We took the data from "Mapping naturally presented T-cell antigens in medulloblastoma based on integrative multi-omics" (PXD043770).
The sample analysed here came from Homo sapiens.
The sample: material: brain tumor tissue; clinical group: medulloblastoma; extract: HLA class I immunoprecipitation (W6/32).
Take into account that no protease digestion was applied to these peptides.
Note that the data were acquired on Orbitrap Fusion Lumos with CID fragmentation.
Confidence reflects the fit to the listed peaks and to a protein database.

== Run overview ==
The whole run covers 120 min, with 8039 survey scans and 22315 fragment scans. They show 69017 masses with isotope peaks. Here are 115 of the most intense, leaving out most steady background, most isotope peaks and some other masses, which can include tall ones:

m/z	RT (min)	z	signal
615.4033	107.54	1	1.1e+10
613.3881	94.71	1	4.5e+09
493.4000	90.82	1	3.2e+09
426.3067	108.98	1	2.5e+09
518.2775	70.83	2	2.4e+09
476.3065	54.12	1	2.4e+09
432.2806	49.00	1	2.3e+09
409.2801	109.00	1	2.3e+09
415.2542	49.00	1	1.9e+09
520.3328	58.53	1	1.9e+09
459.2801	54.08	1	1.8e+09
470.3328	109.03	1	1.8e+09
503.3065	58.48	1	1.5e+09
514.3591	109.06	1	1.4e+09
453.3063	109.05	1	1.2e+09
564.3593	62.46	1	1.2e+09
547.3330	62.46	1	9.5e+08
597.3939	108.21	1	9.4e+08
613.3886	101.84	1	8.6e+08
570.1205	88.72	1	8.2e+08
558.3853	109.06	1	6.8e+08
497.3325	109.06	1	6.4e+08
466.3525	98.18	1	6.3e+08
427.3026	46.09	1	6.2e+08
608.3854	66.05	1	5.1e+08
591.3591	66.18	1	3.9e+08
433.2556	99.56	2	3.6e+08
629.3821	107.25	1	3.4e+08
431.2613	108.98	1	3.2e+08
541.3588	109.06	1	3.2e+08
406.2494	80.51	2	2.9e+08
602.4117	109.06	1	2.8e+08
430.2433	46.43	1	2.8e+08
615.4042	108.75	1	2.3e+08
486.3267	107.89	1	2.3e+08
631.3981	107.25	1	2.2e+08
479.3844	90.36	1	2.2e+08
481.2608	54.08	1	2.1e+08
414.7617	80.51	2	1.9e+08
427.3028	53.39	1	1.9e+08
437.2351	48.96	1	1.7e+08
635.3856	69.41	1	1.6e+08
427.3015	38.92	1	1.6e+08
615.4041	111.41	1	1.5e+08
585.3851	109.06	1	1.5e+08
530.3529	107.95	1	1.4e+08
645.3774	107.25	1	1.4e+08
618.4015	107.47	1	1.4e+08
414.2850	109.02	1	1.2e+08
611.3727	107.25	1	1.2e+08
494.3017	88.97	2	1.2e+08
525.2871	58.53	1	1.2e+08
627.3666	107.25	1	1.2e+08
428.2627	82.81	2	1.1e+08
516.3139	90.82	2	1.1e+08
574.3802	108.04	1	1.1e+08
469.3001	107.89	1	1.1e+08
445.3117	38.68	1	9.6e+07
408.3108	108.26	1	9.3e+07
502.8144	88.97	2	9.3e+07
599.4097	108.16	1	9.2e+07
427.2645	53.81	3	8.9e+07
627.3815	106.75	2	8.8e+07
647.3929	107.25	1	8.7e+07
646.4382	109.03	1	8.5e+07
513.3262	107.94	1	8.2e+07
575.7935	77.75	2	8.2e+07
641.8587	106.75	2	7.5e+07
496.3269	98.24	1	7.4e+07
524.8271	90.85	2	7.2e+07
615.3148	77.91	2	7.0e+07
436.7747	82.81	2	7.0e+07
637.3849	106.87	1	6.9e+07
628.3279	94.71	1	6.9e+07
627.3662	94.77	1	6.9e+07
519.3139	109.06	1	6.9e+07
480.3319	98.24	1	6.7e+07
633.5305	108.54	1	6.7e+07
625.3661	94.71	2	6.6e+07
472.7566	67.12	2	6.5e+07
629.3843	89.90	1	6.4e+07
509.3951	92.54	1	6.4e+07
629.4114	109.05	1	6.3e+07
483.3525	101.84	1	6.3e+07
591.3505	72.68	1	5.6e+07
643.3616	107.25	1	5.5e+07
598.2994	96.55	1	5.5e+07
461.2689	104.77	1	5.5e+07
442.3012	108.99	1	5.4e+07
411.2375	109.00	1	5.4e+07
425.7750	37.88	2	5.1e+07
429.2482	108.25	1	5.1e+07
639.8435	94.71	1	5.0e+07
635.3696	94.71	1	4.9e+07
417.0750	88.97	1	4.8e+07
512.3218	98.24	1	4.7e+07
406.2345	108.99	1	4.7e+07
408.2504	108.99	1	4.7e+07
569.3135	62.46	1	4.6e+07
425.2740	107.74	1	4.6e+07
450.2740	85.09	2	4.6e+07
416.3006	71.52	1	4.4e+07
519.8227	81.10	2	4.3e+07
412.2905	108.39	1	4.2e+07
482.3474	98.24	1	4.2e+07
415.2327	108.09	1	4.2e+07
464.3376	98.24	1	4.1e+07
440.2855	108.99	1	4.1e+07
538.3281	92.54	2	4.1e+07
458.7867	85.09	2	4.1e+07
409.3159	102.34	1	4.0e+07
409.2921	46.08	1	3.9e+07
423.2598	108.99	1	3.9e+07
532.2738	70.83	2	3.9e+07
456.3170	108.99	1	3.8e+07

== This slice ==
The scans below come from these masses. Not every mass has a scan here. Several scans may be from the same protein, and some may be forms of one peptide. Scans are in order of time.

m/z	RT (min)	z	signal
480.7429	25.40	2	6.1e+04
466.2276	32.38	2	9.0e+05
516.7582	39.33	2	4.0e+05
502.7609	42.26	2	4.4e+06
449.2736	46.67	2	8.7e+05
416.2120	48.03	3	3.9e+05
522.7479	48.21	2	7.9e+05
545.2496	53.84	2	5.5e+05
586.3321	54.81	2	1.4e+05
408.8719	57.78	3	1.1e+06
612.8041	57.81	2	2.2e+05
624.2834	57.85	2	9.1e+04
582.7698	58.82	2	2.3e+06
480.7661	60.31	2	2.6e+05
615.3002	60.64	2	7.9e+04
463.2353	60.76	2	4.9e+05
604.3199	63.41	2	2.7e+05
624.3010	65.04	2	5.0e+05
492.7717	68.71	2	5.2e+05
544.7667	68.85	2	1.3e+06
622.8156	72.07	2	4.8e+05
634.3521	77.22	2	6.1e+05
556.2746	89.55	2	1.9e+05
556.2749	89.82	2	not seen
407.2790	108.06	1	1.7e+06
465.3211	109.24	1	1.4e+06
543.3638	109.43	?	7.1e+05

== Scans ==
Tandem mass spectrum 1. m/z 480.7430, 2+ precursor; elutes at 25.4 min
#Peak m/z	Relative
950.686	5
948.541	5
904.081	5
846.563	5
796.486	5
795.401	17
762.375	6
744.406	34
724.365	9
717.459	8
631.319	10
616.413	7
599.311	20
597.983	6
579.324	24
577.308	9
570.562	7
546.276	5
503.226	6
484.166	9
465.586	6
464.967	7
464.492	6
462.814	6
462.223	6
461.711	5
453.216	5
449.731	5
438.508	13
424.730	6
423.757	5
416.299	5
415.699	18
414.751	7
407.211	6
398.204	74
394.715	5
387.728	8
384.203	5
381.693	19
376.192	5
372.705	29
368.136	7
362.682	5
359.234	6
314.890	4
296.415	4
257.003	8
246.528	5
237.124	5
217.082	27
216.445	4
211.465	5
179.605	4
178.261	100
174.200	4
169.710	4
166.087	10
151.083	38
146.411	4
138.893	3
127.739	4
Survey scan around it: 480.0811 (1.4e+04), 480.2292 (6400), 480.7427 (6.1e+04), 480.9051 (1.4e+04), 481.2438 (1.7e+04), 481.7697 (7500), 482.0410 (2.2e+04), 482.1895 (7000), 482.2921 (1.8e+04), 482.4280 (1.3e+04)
Ion assignments: 166.087 y1, 237.124 y2, 503.226 y4, 631.319 y5, 744.406 y6, 372.705 y6++, 217.082 b2, 724.365 b6, 362.682 b6++, 795.401 b7, 398.204 b7++, 577.308 b5-H2O
Assignment: SEIKHEAF
Probability: 0.99
From: Serine/threonine-protein kinase SMG1 (SMG1, Q96Q15)

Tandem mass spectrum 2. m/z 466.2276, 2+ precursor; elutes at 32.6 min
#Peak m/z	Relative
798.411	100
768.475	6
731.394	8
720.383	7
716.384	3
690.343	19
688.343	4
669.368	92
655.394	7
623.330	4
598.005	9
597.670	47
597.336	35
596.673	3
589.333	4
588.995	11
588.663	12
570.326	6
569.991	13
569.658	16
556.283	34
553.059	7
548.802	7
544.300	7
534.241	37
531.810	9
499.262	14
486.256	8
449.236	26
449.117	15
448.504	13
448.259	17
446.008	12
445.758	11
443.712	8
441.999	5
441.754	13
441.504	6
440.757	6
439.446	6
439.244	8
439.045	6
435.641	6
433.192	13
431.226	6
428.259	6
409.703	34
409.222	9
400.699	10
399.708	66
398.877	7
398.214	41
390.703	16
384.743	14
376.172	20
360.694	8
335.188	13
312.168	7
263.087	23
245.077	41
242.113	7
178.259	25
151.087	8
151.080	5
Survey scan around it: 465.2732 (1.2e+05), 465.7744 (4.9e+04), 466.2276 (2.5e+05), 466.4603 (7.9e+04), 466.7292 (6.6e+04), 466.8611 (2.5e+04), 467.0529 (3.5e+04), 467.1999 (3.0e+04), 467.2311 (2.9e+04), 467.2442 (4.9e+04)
Ion assignments: 263.087 y2, 376.172 y3, 433.192 y4, 534.241 y5, 690.343 y6, 409.703 y7++, 242.113 b2, 398.214 b3, 499.262 b4, 556.283 b5, 669.368 b6, 335.188 b6++, 798.411 b7, 399.708 b7++, 245.077 y2-H2O, 400.699 y7-H2O++, 390.703 b7-H2O++, 428.259 int. RTGL
Assignment: [Acetyl]-AQRTGLED
Probability: 0.99
From: Myosin-10 (MYH10, P35580)

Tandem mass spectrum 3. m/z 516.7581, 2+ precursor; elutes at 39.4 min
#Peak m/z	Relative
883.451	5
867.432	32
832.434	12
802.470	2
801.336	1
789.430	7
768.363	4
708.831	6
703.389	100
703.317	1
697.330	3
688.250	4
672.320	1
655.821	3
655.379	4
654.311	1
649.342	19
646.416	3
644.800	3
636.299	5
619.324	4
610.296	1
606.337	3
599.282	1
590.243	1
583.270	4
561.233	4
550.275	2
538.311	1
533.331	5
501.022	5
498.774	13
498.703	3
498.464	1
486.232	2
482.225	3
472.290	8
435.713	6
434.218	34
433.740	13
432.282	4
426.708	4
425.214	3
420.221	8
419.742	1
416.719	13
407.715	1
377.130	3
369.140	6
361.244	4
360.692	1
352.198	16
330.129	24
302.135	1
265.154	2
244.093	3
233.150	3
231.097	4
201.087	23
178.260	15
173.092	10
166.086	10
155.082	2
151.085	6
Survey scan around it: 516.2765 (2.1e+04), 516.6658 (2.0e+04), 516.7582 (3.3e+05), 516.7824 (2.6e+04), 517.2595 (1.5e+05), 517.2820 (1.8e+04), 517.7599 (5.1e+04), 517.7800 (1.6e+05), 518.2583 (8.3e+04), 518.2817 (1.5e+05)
Ion assignments: 166.086 y1, 265.154 y2, 606.337 y6, 703.389 y7, 352.198 y7++, 832.434 y8, 416.719 y8++, 201.087 b2, 330.129 b3, 697.330 b7, 768.363 b8, 867.432 b9, 434.218 b9++, 407.715 y8-H2O++, 425.214 b9-H2O++, 173.092 a2, 302.135 a3, 155.082 int. PG, 538.311 int. PGGRAV
Assignment: AEEPGGRAVF
Probability: 0.99
From: Storkhead-box protein 1 (STOX1, Q6ZVD7)

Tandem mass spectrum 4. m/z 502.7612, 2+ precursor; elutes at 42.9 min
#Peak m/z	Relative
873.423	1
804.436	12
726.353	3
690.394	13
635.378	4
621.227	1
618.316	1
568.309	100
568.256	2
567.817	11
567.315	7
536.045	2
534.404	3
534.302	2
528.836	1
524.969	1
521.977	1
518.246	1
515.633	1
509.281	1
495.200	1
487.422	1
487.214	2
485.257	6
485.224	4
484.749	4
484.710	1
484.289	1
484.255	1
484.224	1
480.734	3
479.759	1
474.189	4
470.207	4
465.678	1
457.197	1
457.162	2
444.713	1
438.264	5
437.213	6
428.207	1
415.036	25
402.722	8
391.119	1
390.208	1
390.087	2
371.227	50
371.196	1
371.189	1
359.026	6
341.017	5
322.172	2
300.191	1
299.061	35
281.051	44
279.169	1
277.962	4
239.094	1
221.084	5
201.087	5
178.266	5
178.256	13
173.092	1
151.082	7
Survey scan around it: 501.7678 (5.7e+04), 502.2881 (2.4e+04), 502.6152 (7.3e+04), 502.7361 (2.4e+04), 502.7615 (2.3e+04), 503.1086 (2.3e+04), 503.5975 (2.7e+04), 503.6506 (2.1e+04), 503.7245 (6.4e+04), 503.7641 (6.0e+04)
Ion assignments: 279.169 y2, 690.394 y6, 804.436 y7, 402.722 y7++, 201.087 b2, 726.353 b7, 873.423 b8, 437.213 b8++, 428.207 b8-H2O++, 173.092 a2
Assignment: AENRSPAFL
Probability: 0.30
From: Zinc finger protein 292 (ZNF292, O60281), if the peptide is right

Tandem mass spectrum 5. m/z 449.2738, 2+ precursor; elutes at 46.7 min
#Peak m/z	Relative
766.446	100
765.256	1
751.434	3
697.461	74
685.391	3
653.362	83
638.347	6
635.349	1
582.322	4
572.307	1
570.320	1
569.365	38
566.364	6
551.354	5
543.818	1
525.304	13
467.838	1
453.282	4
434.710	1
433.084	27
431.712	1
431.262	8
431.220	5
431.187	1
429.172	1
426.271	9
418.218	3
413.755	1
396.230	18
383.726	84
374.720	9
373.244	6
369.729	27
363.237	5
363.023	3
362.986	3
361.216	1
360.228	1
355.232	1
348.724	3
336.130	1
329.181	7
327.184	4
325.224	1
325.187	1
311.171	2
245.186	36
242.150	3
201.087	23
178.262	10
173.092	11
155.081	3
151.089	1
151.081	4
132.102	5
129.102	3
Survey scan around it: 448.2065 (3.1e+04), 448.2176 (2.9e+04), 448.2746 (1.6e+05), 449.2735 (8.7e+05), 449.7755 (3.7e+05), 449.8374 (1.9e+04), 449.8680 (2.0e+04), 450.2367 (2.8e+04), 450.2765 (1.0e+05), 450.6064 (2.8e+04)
Ion assignments: 132.102 y1, 245.186 y2, 373.244 y4, 569.365 y6, 697.461 y7, 413.755 y8++, 201.087 b2, 329.181 b3, 525.304 b5, 582.322 b6, 653.362 b7, 327.184 b7++, 766.446 b8, 383.726 b8++, 355.232 y4-H2O, 311.171 b3-H2O, 635.349 b7-H2O, 374.720 b8-H2O++, 173.092 a2, 242.150 int. GAL, 325.187 int. PVGA, 325.224 int. KPV
Assignment: AEKPVGALL
Probability: 0.99
From: Chromodomain Y-like protein (CDYL, Q9Y232)

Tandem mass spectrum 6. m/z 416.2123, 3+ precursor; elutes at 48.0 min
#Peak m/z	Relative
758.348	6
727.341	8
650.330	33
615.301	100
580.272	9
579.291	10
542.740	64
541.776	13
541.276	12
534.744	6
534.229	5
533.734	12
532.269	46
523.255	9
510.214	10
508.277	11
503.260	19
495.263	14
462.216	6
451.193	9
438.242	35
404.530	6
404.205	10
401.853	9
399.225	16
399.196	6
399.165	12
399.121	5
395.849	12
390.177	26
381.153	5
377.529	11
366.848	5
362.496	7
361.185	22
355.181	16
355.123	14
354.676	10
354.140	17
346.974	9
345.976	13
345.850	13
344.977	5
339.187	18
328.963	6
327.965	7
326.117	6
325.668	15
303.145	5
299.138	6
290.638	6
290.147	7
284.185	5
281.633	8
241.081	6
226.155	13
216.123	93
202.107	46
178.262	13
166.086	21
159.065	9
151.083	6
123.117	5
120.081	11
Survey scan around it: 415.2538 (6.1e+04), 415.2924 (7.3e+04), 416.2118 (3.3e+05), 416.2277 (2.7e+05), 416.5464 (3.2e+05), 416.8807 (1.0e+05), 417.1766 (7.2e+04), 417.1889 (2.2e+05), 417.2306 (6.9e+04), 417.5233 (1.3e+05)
Ion assignments: 166.086 y1, 303.145 y2, 390.177 y3, 503.260 y4, 650.330 y5, 325.668 y5++, 438.242 y7++, 495.263 y8++, 541.276 b9++, 241.081 b2-NH3, 354.140 b3-H2O, 355.123 b3-NH3, 451.193 b4-H2O, 579.291 b5-H2O, 580.272 b5-NH3, 290.147 b5-H2O++, 290.638 b5-NH3++, 727.341 b6-NH3, 532.269 b9-H2O++, 120.081 F immonium, 541.776 b9++ 13C
Assignment: QENPKFLSHF
Probability: 0.99
From: Protein flightless-1 homolog (FLII, Q13045)

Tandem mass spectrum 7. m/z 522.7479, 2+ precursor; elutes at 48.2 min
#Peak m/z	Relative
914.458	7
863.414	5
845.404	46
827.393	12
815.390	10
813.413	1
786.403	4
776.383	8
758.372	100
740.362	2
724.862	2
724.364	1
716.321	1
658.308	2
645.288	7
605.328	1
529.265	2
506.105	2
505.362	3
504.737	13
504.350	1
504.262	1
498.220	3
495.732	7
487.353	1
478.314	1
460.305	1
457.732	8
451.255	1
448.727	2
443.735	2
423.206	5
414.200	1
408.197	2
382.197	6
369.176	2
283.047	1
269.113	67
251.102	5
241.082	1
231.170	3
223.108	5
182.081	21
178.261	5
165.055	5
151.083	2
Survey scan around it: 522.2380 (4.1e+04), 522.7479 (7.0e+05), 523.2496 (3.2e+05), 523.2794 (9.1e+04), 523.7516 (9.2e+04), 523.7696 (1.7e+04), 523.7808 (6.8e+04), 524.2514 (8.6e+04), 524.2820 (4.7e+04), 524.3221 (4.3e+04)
Ion assignments: 182.081 y1, 269.113 y2, 382.197 y3, 529.265 y4, 658.308 y5, 786.403 y6, 776.383 b6, 863.414 b7, 251.102 y2-H2O, 241.082 b2-H2O, 369.176 b3-H2O, 498.220 b4-H2O, 645.288 b5-H2O, 758.372 b6-H2O, 845.404 b7-H2O, 423.206 b7-H2O++
Assignment: EEKEFISY
Probability: 0.99
From: Cytoplasmic dynein 1 heavy chain 1 (DYNC1H1, Q14204)

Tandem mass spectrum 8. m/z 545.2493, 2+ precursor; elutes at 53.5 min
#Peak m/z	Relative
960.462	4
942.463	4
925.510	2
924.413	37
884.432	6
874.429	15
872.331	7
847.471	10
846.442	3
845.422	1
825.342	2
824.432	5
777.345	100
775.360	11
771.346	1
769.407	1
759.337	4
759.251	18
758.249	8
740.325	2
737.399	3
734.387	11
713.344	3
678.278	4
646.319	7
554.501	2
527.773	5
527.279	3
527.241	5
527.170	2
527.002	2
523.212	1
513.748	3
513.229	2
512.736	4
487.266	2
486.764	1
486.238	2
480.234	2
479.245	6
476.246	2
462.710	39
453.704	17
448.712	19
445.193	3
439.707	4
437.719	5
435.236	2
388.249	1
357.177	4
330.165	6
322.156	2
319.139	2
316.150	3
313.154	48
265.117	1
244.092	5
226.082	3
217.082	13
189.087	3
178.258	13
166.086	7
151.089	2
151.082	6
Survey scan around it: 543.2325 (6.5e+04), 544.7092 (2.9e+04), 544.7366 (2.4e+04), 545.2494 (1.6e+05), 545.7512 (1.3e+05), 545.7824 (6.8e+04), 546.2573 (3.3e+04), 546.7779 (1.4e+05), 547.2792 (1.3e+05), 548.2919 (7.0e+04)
Ion assignments: 166.086 y1, 313.154 y2, 942.463 y8, 678.278 b6, 777.345 b7, 924.413 b8, 462.710 b8++, 513.229 b5-CH4SO, 713.344 b7-CH4SO, 759.337 b7-H2O, 453.704 b8-H2O++, 189.087 int. DT-CO, 217.082 int. DT, 316.150 int. DTV
Assignment: M[Oxidation]EKGDTVFF
Probability: 0.99
From: Phytanoyl-CoA dioxygenase, peroxisomal (PHYH, O14832)

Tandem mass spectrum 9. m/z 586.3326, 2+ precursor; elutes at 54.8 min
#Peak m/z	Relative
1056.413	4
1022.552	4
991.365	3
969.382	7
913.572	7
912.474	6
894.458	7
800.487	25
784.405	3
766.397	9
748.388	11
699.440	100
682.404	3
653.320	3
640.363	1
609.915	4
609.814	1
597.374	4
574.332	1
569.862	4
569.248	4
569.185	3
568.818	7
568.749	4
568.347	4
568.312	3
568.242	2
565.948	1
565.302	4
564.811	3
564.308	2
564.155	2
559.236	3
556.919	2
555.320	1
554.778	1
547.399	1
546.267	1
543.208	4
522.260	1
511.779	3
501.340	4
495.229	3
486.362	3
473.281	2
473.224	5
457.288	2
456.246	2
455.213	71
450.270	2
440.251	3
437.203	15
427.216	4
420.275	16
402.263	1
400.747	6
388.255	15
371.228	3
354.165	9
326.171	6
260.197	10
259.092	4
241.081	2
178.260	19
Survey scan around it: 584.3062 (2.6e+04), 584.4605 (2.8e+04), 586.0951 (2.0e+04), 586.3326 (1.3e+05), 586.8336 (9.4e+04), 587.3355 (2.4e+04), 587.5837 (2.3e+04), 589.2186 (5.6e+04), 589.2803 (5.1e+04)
Ion assignments: 260.197 y2, 388.255 y3, 501.340 y4, 699.440 y6, 800.487 y7, 400.747 y7++, 913.572 y8, 457.288 y8++, 259.092 b2, 473.224 b4, 784.405 b7, 912.474 b8, 371.228 y3-NH3, 241.081 b2-H2O, 354.165 b3-H2O, 455.213 b4-H2O, 653.320 b6-H2O, 766.397 b7-H2O, 894.458 b8-H2O, 1022.552 b9-H2O, 511.779 b9-H2O++, 440.251 int. PTIQ, 568.347 int. PTIQK
Assignment: EEITPTIQKL
Probability: 0.99
From: Structural maintenance of chromosomes protein 2 (SMC2, O95347)

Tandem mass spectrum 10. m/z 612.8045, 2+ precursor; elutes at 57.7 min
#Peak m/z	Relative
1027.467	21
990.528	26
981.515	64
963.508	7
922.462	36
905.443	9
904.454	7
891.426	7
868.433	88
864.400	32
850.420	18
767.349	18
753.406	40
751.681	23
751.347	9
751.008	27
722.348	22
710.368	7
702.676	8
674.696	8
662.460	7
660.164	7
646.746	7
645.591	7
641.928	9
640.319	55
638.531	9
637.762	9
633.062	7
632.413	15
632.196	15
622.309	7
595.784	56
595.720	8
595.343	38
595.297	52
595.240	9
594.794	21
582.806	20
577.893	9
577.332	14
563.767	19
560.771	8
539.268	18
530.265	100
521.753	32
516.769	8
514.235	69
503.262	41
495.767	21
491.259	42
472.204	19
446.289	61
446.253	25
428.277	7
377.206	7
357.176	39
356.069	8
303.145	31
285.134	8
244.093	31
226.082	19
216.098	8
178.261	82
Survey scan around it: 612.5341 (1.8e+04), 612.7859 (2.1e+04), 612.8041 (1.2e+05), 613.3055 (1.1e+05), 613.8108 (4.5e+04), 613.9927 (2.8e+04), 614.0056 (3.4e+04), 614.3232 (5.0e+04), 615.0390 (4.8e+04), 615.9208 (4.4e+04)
Ion assignments: 303.145 y2, 503.262 y4, 640.319 y5, 753.406 y6, 377.206 y6++, 868.433 y7, 981.515 y8, 491.259 y8++, 244.093 b2, 357.176 b3, 472.204 b4, 722.348 b6, 922.462 b8, 530.265 b9++, 285.134 y2-H2O, 622.309 y5-H2O, 850.420 y7-H2O, 963.508 y8-H2O, 226.082 b2-H2O, 904.454 b8-H2O, 905.443 b8-NH3, 521.753 b9-NH3++, 216.098 a2
Assignment: NEIDLHTVHF
Probability: 0.99
From: Ceruloplasmin (CP, P00450)

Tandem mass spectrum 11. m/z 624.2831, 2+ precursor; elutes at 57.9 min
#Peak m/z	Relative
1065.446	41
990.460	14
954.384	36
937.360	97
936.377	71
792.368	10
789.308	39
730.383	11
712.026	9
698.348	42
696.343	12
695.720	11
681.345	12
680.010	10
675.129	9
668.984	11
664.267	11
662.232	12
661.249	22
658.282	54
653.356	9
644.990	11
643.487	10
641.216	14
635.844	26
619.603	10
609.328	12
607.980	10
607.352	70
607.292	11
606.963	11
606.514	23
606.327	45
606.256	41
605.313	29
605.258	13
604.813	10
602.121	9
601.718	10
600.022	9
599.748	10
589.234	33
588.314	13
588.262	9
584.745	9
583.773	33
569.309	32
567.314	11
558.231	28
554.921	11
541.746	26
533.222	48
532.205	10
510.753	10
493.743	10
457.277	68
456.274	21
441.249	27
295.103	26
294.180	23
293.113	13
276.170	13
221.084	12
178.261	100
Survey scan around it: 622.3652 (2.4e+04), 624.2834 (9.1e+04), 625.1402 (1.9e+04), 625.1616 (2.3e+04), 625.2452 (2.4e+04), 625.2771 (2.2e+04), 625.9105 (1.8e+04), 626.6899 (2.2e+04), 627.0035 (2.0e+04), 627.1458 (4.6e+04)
Ion assignments: 294.180 y2, 441.249 y3, 569.309 y4, 698.348 y5, 990.460 y7, 954.384 b7, 541.746 b8++, 276.170 y2-H2O, 532.205 b4-H2O, 661.249 b5-H2O, 662.232 b5-NH3, 789.308 b6-H2O, 936.377 b7-H2O, 937.360 b7-NH3, 1065.446 b8-NH3, 533.222 b8-NH3++
Assignment: QEYEEQFKF
Probability: 0.99
From: PSME3-interacting protein (PSME3IP1, Q9GZU8)

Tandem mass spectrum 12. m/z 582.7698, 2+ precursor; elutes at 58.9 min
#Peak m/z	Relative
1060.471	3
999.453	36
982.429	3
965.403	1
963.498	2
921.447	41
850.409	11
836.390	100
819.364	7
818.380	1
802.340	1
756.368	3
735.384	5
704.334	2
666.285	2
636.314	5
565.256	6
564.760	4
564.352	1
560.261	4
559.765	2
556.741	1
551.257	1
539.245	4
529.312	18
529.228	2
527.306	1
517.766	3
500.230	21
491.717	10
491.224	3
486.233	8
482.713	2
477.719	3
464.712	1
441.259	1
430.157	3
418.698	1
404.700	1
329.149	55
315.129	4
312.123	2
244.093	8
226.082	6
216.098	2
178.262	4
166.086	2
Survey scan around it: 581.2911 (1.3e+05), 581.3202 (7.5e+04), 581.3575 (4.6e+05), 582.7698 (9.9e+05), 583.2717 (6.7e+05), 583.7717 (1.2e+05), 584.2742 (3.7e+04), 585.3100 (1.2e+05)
Ion assignments: 166.086 y1, 329.149 y2, 636.314 y5, 735.384 y6, 850.409 y7, 921.447 y8, 244.093 b2, 315.129 b3, 430.157 b4, 529.228 b5, 666.285 b6, 836.390 b8, 418.698 b8++, 999.453 b9, 500.230 b9++, 226.082 b2-H2O, 818.380 b8-H2O, 819.364 b8-NH3, 982.429 b9-NH3, 491.224 b9-H2O++, 491.717 b9-NH3++, 216.098 a2
Assignment: NEADVHGIYF
Probability: 0.99
From: Ceruloplasmin (CP, P00450)

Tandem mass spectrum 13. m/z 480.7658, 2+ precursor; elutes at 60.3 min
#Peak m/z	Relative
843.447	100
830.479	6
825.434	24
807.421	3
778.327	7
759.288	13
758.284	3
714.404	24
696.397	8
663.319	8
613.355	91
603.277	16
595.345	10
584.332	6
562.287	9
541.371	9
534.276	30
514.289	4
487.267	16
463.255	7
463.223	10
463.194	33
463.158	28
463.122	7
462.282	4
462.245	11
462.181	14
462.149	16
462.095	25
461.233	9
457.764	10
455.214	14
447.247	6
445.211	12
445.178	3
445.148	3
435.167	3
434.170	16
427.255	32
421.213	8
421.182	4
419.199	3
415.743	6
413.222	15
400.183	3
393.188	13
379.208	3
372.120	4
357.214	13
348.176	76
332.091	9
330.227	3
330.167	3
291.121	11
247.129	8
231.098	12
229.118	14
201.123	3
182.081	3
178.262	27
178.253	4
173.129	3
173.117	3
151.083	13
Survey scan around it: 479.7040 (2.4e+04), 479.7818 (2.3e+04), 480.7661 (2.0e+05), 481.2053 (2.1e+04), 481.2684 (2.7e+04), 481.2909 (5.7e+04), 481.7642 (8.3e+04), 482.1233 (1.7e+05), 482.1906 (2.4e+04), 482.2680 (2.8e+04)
Ion assignments: 247.129 y2, 348.176 y3, 447.247 y4, 534.276 y5, 663.319 y6, 427.255 b4, 514.289 b5, 613.355 b6, 714.404 b7, 843.447 b8, 229.118 y2-H2O, 330.167 y3-H2O, 595.345 b6-H2O, 696.397 b7-H2O, 825.434 b8-H2O, 173.129 int. VT-CO, 201.123 int. VT, 231.098 int. TE
Assignment: LLAESVTEV
Probability: 0.99
From: Cytoplasmic dynein 1 heavy chain 1 (DYNC1H1, Q14204)

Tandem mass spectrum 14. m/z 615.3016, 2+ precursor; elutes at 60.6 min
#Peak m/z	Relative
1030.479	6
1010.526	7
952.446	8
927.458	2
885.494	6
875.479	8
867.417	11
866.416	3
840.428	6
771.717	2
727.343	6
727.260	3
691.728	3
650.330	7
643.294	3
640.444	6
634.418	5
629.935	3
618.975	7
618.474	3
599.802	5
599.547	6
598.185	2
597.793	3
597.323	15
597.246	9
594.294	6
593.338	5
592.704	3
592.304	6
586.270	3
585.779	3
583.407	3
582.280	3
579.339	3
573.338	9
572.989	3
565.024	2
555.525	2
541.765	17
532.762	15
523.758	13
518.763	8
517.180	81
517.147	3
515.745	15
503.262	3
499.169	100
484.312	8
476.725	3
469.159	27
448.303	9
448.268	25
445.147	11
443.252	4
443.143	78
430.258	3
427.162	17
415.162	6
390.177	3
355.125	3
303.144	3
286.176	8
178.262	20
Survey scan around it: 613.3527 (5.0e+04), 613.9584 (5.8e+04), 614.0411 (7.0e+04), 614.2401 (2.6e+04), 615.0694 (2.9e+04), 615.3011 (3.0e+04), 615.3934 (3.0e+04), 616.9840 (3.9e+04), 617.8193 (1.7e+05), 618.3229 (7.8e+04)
Against scan 6, this peptide measures about 17.03 Da lighter. Recurring here: that scan's y2, y3, y4 and y5. Moved by the same mass, divided by the ion's charge: that scan's b9++ to 532.762.
Ion assignments: 303.144 y2, 390.177 y3, 503.262 y4, 650.330 y5, 875.479 y7, 355.125 b3, 727.343 b6, 840.428 b7, 927.458 b8, 532.762 b9++, 523.758 b9-H2O++
Assignment: [Gln->pyro-Glu]-QENPKFLSHF
Probability: 0.90
From: Protein flightless-1 homolog (FLII, Q13045)

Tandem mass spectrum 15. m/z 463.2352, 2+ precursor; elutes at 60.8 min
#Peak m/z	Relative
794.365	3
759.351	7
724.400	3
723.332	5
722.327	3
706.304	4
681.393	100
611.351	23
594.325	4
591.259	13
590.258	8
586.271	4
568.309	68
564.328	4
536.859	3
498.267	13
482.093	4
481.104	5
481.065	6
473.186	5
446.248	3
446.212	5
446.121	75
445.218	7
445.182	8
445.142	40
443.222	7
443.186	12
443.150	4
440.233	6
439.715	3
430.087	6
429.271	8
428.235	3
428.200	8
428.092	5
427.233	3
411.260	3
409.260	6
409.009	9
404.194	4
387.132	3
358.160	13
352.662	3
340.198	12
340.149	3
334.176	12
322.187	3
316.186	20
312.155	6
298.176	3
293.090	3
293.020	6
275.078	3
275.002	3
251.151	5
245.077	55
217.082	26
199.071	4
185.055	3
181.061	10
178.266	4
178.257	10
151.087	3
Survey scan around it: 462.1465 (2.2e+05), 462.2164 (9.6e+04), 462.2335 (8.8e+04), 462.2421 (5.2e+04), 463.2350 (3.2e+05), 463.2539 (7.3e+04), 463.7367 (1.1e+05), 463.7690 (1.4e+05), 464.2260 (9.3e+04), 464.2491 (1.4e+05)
Ion assignments: 340.198 y3, 568.309 y5, 681.393 y6, 245.077 b2, 358.160 b3, 473.186 b4, 586.271 b5, 723.332 b6, 794.365 b7, 322.187 y3-H2O, 340.149 b3-H2O, 217.082 a2, 251.151 int. LH
Assignment: DEIDLHAL
Probability: 0.99
From: Exopolyphosphatase PRUNE1 (PRUNE1, Q86TP1)

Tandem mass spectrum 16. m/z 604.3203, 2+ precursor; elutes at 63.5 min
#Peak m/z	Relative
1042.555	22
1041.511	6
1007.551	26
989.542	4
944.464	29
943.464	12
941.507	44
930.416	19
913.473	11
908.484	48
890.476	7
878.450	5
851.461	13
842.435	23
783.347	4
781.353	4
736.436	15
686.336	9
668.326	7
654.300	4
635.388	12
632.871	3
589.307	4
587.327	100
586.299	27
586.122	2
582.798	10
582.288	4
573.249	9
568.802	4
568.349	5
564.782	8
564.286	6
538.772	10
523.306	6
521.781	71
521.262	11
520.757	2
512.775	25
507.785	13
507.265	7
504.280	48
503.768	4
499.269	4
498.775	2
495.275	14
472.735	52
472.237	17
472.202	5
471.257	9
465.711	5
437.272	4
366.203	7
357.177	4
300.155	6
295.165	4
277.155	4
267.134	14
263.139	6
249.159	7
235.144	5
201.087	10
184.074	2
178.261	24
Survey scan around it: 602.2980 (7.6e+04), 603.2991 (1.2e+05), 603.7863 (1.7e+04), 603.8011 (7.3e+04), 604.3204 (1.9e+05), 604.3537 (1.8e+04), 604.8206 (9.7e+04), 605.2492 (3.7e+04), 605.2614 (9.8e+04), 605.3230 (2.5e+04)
Ion assignments: 267.134 y2, 366.203 y3, 635.388 y5, 736.436 y6, 851.461 y7, 908.484 y8, 1007.551 y9, 504.280 y9++, 568.802 y10++, 201.087 b2, 300.155 b3, 357.177 b4, 472.202 b5, 573.249 b6, 686.336 b7, 842.435 b8, 941.507 b9, 471.257 b9++, 1042.555 b10, 521.781 b10++, 890.476 y8-H2O, 989.542 y9-H2O, 495.275 y9-H2O++, 668.326 b7-H2O, 512.775 b10-H2O++
Assignment: AEVGDTIRVTF
Probability: 0.99
From: Ceruloplasmin (CP, P00450)

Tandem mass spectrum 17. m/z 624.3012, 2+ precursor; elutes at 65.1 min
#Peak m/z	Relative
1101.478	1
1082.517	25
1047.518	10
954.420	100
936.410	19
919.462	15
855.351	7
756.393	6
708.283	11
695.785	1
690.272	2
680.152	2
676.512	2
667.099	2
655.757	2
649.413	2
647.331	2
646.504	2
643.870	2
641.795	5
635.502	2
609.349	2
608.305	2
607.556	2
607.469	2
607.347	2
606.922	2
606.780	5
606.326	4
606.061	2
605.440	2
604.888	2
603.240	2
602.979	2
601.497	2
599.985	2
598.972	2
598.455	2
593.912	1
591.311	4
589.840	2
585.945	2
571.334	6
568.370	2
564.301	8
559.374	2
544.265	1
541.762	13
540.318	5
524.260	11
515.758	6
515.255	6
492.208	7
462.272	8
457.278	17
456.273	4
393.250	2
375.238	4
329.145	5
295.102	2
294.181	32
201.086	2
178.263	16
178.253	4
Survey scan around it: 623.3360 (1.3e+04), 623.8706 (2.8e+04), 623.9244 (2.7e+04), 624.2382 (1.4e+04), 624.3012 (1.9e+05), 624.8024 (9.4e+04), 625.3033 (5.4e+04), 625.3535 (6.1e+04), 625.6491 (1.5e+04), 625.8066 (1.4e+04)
Ion assignments: 294.181 y2, 393.250 y3, 540.318 y4, 756.393 y6, 919.462 y7, 1047.518 y8, 524.260 y8++, 201.086 b2, 329.145 b3, 492.208 b4, 708.283 b6, 855.351 b7, 954.420 b8, 1082.517 b9, 541.762 b9++, 375.238 y3-H2O, 515.255 y8-H2O++, 603.240 b5-H2O, 690.272 b6-H2O, 936.410 b8-H2O, 462.272 int. SFVK, 515.758 y8-H2O++ 13C
Assignment: AEQYESFVKF
Probability: 0.99
From: Akirin-1 (AKIRIN1, Q9H9L7)

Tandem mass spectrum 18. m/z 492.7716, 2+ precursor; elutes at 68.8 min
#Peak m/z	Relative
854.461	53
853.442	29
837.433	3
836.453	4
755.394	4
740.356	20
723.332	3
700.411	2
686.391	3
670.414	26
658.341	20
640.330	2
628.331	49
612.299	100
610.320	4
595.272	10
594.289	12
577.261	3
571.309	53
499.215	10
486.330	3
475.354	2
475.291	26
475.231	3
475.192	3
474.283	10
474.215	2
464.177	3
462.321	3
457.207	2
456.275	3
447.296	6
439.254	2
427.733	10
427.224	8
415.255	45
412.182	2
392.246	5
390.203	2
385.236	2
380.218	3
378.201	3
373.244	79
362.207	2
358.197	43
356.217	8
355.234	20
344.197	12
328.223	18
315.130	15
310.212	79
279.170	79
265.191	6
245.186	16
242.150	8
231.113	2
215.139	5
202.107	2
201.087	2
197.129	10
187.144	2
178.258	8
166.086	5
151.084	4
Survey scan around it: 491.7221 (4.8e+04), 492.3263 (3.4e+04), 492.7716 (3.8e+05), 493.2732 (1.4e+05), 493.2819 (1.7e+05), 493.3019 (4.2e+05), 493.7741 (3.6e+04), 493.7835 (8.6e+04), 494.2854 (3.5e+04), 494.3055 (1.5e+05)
Ion assignments: 245.186 y2, 373.244 y3, 486.330 y4, 670.414 y6, 201.087 b2, 315.130 b3, 412.182 b4, 499.215 b5, 612.299 b6, 740.356 b7, 853.442 b8, 355.234 y3-H2O, 356.217 y3-NH3, 594.289 b6-H2O, 595.272 b6-NH3, 723.332 b7-NH3
Assignment: AENPSIQLL
Probability: 0.99
From: Mitochondrial antiviral-signaling protein (MAVS, Q7Z434)

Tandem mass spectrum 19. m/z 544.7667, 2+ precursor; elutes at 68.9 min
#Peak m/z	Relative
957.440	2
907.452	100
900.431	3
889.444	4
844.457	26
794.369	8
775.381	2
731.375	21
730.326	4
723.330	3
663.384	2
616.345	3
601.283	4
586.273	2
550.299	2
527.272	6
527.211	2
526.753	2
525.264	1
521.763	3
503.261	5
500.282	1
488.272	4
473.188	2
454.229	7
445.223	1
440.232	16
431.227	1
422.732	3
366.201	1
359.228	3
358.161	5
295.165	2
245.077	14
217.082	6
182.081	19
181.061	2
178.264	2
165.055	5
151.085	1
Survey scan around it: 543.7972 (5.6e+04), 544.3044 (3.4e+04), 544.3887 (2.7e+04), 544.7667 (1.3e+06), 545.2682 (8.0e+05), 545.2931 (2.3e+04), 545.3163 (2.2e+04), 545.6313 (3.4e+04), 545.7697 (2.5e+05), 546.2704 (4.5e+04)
Relative to scan 15, this peptide measures about 163.06 Da heavier. Recurring here: scan 15's b2, b3, b4, b5, b6 and b7. Moved by the same mass: scan 15's y3 to 503.261 (y4 here), y5 to 731.375 (y6 here), y6 to 844.457 (y7 here).
Ion assignments: 182.081 y1, 295.165 y2, 366.201 y3, 503.261 y4, 616.345 y5, 731.375 y6, 844.457 y7, 422.732 y7++, 245.077 b2, 358.161 b3, 473.188 b4, 586.273 b5, 723.330 b6, 794.369 b7, 907.452 b8, 454.229 b8++, 889.444 b8-H2O, 445.223 b8-H2O++, 217.082 a2
Assignment: DEIDLHALY
Probability: 0.99
From: Exopolyphosphatase PRUNE1 (PRUNE1, Q86TP1)

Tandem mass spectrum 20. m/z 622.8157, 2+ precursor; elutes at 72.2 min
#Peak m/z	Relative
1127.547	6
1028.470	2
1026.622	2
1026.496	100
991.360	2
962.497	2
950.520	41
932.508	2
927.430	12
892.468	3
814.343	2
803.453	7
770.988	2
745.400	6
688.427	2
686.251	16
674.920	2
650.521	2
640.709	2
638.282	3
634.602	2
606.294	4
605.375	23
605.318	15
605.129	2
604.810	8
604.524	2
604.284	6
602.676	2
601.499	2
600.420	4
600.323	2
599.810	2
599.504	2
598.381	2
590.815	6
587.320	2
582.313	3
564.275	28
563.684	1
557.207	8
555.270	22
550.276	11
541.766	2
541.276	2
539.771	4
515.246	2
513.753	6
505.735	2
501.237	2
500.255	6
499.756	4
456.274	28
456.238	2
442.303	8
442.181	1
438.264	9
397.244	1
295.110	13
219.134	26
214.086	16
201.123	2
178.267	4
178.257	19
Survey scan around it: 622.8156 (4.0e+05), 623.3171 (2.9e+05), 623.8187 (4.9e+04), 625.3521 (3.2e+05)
Ion assignments: 219.134 y2, 688.427 y6, 803.453 y7, 950.520 y8, 295.110 b2, 442.181 b3, 557.207 b4, 686.251 b5, 814.343 b6, 927.430 b7, 1026.496 b8, 513.753 b8++, 1127.547 b9, 564.275 b9++, 201.123 y2-H2O, 932.508 y8-H2O, 962.497 b8-CH4SO, 555.270 b9-H2O++, 590.815 precursor-CH4SO++, 442.303 int. KLVT
Assignment: FM[Oxidation]FDEKLVTV
Probability: 0.99
From: Serine/threonine-protein phosphatase 6 catalytic subunit (PPP6C, O00743)

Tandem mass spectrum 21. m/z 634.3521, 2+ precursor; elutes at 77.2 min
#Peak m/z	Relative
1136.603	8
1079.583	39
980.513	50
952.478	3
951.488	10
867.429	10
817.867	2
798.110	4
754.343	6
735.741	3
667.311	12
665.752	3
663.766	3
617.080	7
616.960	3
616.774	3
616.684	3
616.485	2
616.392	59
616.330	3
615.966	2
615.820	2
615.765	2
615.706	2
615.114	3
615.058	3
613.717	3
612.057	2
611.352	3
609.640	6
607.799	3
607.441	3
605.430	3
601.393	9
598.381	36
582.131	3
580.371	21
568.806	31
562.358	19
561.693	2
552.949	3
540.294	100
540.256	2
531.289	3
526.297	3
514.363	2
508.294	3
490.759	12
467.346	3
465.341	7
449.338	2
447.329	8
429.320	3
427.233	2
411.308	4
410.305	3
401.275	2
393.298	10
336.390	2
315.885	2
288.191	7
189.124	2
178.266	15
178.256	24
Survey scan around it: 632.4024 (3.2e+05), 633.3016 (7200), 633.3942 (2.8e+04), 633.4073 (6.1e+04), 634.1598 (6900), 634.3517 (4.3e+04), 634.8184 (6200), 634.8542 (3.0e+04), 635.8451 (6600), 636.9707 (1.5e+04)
Ion assignments: 189.124 y2, 288.191 y3, 401.275 y4, 514.363 y5, 601.393 y6, 667.311 b5, 754.343 b6, 867.429 b7, 980.513 b8, 490.759 b8++, 1079.583 b9, 540.294 b9++, 1136.603 b10, 568.806 b10++, 531.289 b9-H2O++
Assignment: KLM[Oxidation]DYSLLVGI
Probability: 0.50
Competing matches: KIM[Oxidation]DYSLLVGI (0.50)
I/L variants: identical fragment masses.
From: Phosphatidylinositol 5-phosphate 4-kinase type-2 alpha (PIP4K2A, P48426) (or a close relative)

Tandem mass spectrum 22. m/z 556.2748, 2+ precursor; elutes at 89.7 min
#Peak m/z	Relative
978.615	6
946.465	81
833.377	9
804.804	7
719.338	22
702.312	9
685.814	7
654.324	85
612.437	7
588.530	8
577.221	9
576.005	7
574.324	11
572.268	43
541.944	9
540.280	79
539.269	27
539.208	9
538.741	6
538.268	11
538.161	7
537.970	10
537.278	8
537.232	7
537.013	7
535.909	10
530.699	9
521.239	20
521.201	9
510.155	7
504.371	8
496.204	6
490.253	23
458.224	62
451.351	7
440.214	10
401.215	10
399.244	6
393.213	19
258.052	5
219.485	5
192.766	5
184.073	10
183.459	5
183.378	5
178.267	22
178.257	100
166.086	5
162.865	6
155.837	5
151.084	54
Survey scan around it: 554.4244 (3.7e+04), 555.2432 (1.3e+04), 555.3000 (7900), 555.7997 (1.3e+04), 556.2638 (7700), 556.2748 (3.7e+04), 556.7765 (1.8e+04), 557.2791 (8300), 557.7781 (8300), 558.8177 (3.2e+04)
Ion assignments: 166.086 y1, 393.213 y3, 540.280 y4, 654.324 y5, 458.224 b5, 572.268 b6, 719.338 b7, 833.377 b8, 946.465 b9, 440.214 b5-H2O, 702.312 b7-NH3
Assignment: GESALNFNLF
Probability: 0.99
From: ATP-dependent RNA helicase DHX29 (DHX29, Q7Z478)

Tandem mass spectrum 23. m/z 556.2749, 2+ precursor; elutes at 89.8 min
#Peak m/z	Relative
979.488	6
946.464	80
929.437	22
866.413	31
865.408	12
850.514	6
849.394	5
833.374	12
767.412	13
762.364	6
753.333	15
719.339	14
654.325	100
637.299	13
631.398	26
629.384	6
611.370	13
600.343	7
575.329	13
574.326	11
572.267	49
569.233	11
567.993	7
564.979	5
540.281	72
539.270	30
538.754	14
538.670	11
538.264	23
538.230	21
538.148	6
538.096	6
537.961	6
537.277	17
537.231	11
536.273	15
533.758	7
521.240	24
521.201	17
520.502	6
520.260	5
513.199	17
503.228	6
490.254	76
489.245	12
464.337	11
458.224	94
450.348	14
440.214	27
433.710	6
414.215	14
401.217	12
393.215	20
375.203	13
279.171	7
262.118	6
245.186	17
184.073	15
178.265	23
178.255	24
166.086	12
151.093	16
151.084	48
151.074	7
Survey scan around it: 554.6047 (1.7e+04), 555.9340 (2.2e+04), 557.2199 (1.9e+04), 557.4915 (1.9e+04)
Same precursor as scan 22 and at about the same time. Recurring here: scan 22's b6, b7, b8, b9, y1, y3, y4 and y5.
Ion assignments: 166.086 y1, 279.171 y2, 393.215 y3, 540.281 y4, 654.325 y5, 767.412 y6, 458.224 b5, 572.267 b6, 719.339 b7, 833.374 b8, 946.464 b9, 375.203 y3-H2O, 637.299 y5-NH3, 440.214 b5-H2O, 929.437 b9-NH3, 262.118 int. NF, 489.245 int. LNFN
Assignment: GESALNFNLF
Probability: 0.99
From: ATP-dependent RNA helicase DHX29 (DHX29, Q7Z478)

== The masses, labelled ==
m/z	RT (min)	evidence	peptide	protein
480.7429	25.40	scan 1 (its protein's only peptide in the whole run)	SEIKHEAF	SMG1 (rests on one peptide)
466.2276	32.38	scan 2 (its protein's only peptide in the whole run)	[Acetyl]-AQRTGLED	MYH10 (rests on one peptide)
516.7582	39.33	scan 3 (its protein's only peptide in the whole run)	AEEPGGRAVF	STOX1 (rests on one peptide)
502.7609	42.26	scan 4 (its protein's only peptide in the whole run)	AENRSPAFL (only a guess)	ZNF292, if the peptide is right (rests on one peptide)
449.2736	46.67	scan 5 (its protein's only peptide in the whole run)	AEKPVGALL	CDYL (rests on one peptide)
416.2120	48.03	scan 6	QENPKFLSHF	FLII
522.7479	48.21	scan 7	EEKEFISY	DYNC1H1
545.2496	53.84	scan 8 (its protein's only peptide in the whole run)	M[Oxidation]EKGDTVFF	PHYH (rests on one peptide)
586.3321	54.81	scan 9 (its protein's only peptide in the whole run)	EEITPTIQKL	SMC2 (rests on one peptide)
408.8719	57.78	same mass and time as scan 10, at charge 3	NEIDLHTVHF	CP
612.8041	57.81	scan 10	NEIDLHTVHF	CP
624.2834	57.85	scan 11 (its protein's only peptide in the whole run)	QEYEEQFKF	PSME3IP1 (rests on one peptide)
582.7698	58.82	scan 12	NEADVHGIYF	CP
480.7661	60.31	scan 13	LLAESVTEV	DYNC1H1
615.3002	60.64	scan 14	[Gln->pyro-Glu]-QENPKFLSHF	FLII
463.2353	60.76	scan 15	DEIDLHAL	PRUNE1
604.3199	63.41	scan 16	AEVGDTIRVTF	CP
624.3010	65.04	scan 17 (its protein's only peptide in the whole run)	AEQYESFVKF	AKIRIN1 (rests on one peptide)
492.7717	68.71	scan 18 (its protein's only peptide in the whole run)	AENPSIQLL	MAVS (rests on one peptide)
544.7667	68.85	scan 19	DEIDLHALY	PRUNE1
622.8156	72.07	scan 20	FM[Oxidation]FDEKLVTV	PPP6C
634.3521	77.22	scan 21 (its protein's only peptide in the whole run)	KLM[Oxidation]DYSLLVGI (I or L uncertain)	PIP4K2A (or a close relative) (rests on one peptide)
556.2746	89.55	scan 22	GESALNFNLF	DHX29
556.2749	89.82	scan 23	GESALNFNLF	DHX29
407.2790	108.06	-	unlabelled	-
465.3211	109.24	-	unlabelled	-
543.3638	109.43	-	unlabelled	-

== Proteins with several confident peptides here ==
- Scans 7 and 13: 2 peptides of Cytoplasmic dynein 1 heavy chain 1 (DYNC1H1, Q14204). These scans cover residues 94-101 and 1716-1724 of its 4646 residues.
- Scans 10, 12 and 16: 3 peptides of Ceruloplasmin (CP, P00450). These scans cover residues 455-465, 651-660 and 989-998 of its 1065 residues.
- Scans 15 and 19: 2 peptides of Exopolyphosphatase PRUNE1 (PRUNE1, Q86TP1). These scans cover residues 87-95 of its 453 residues.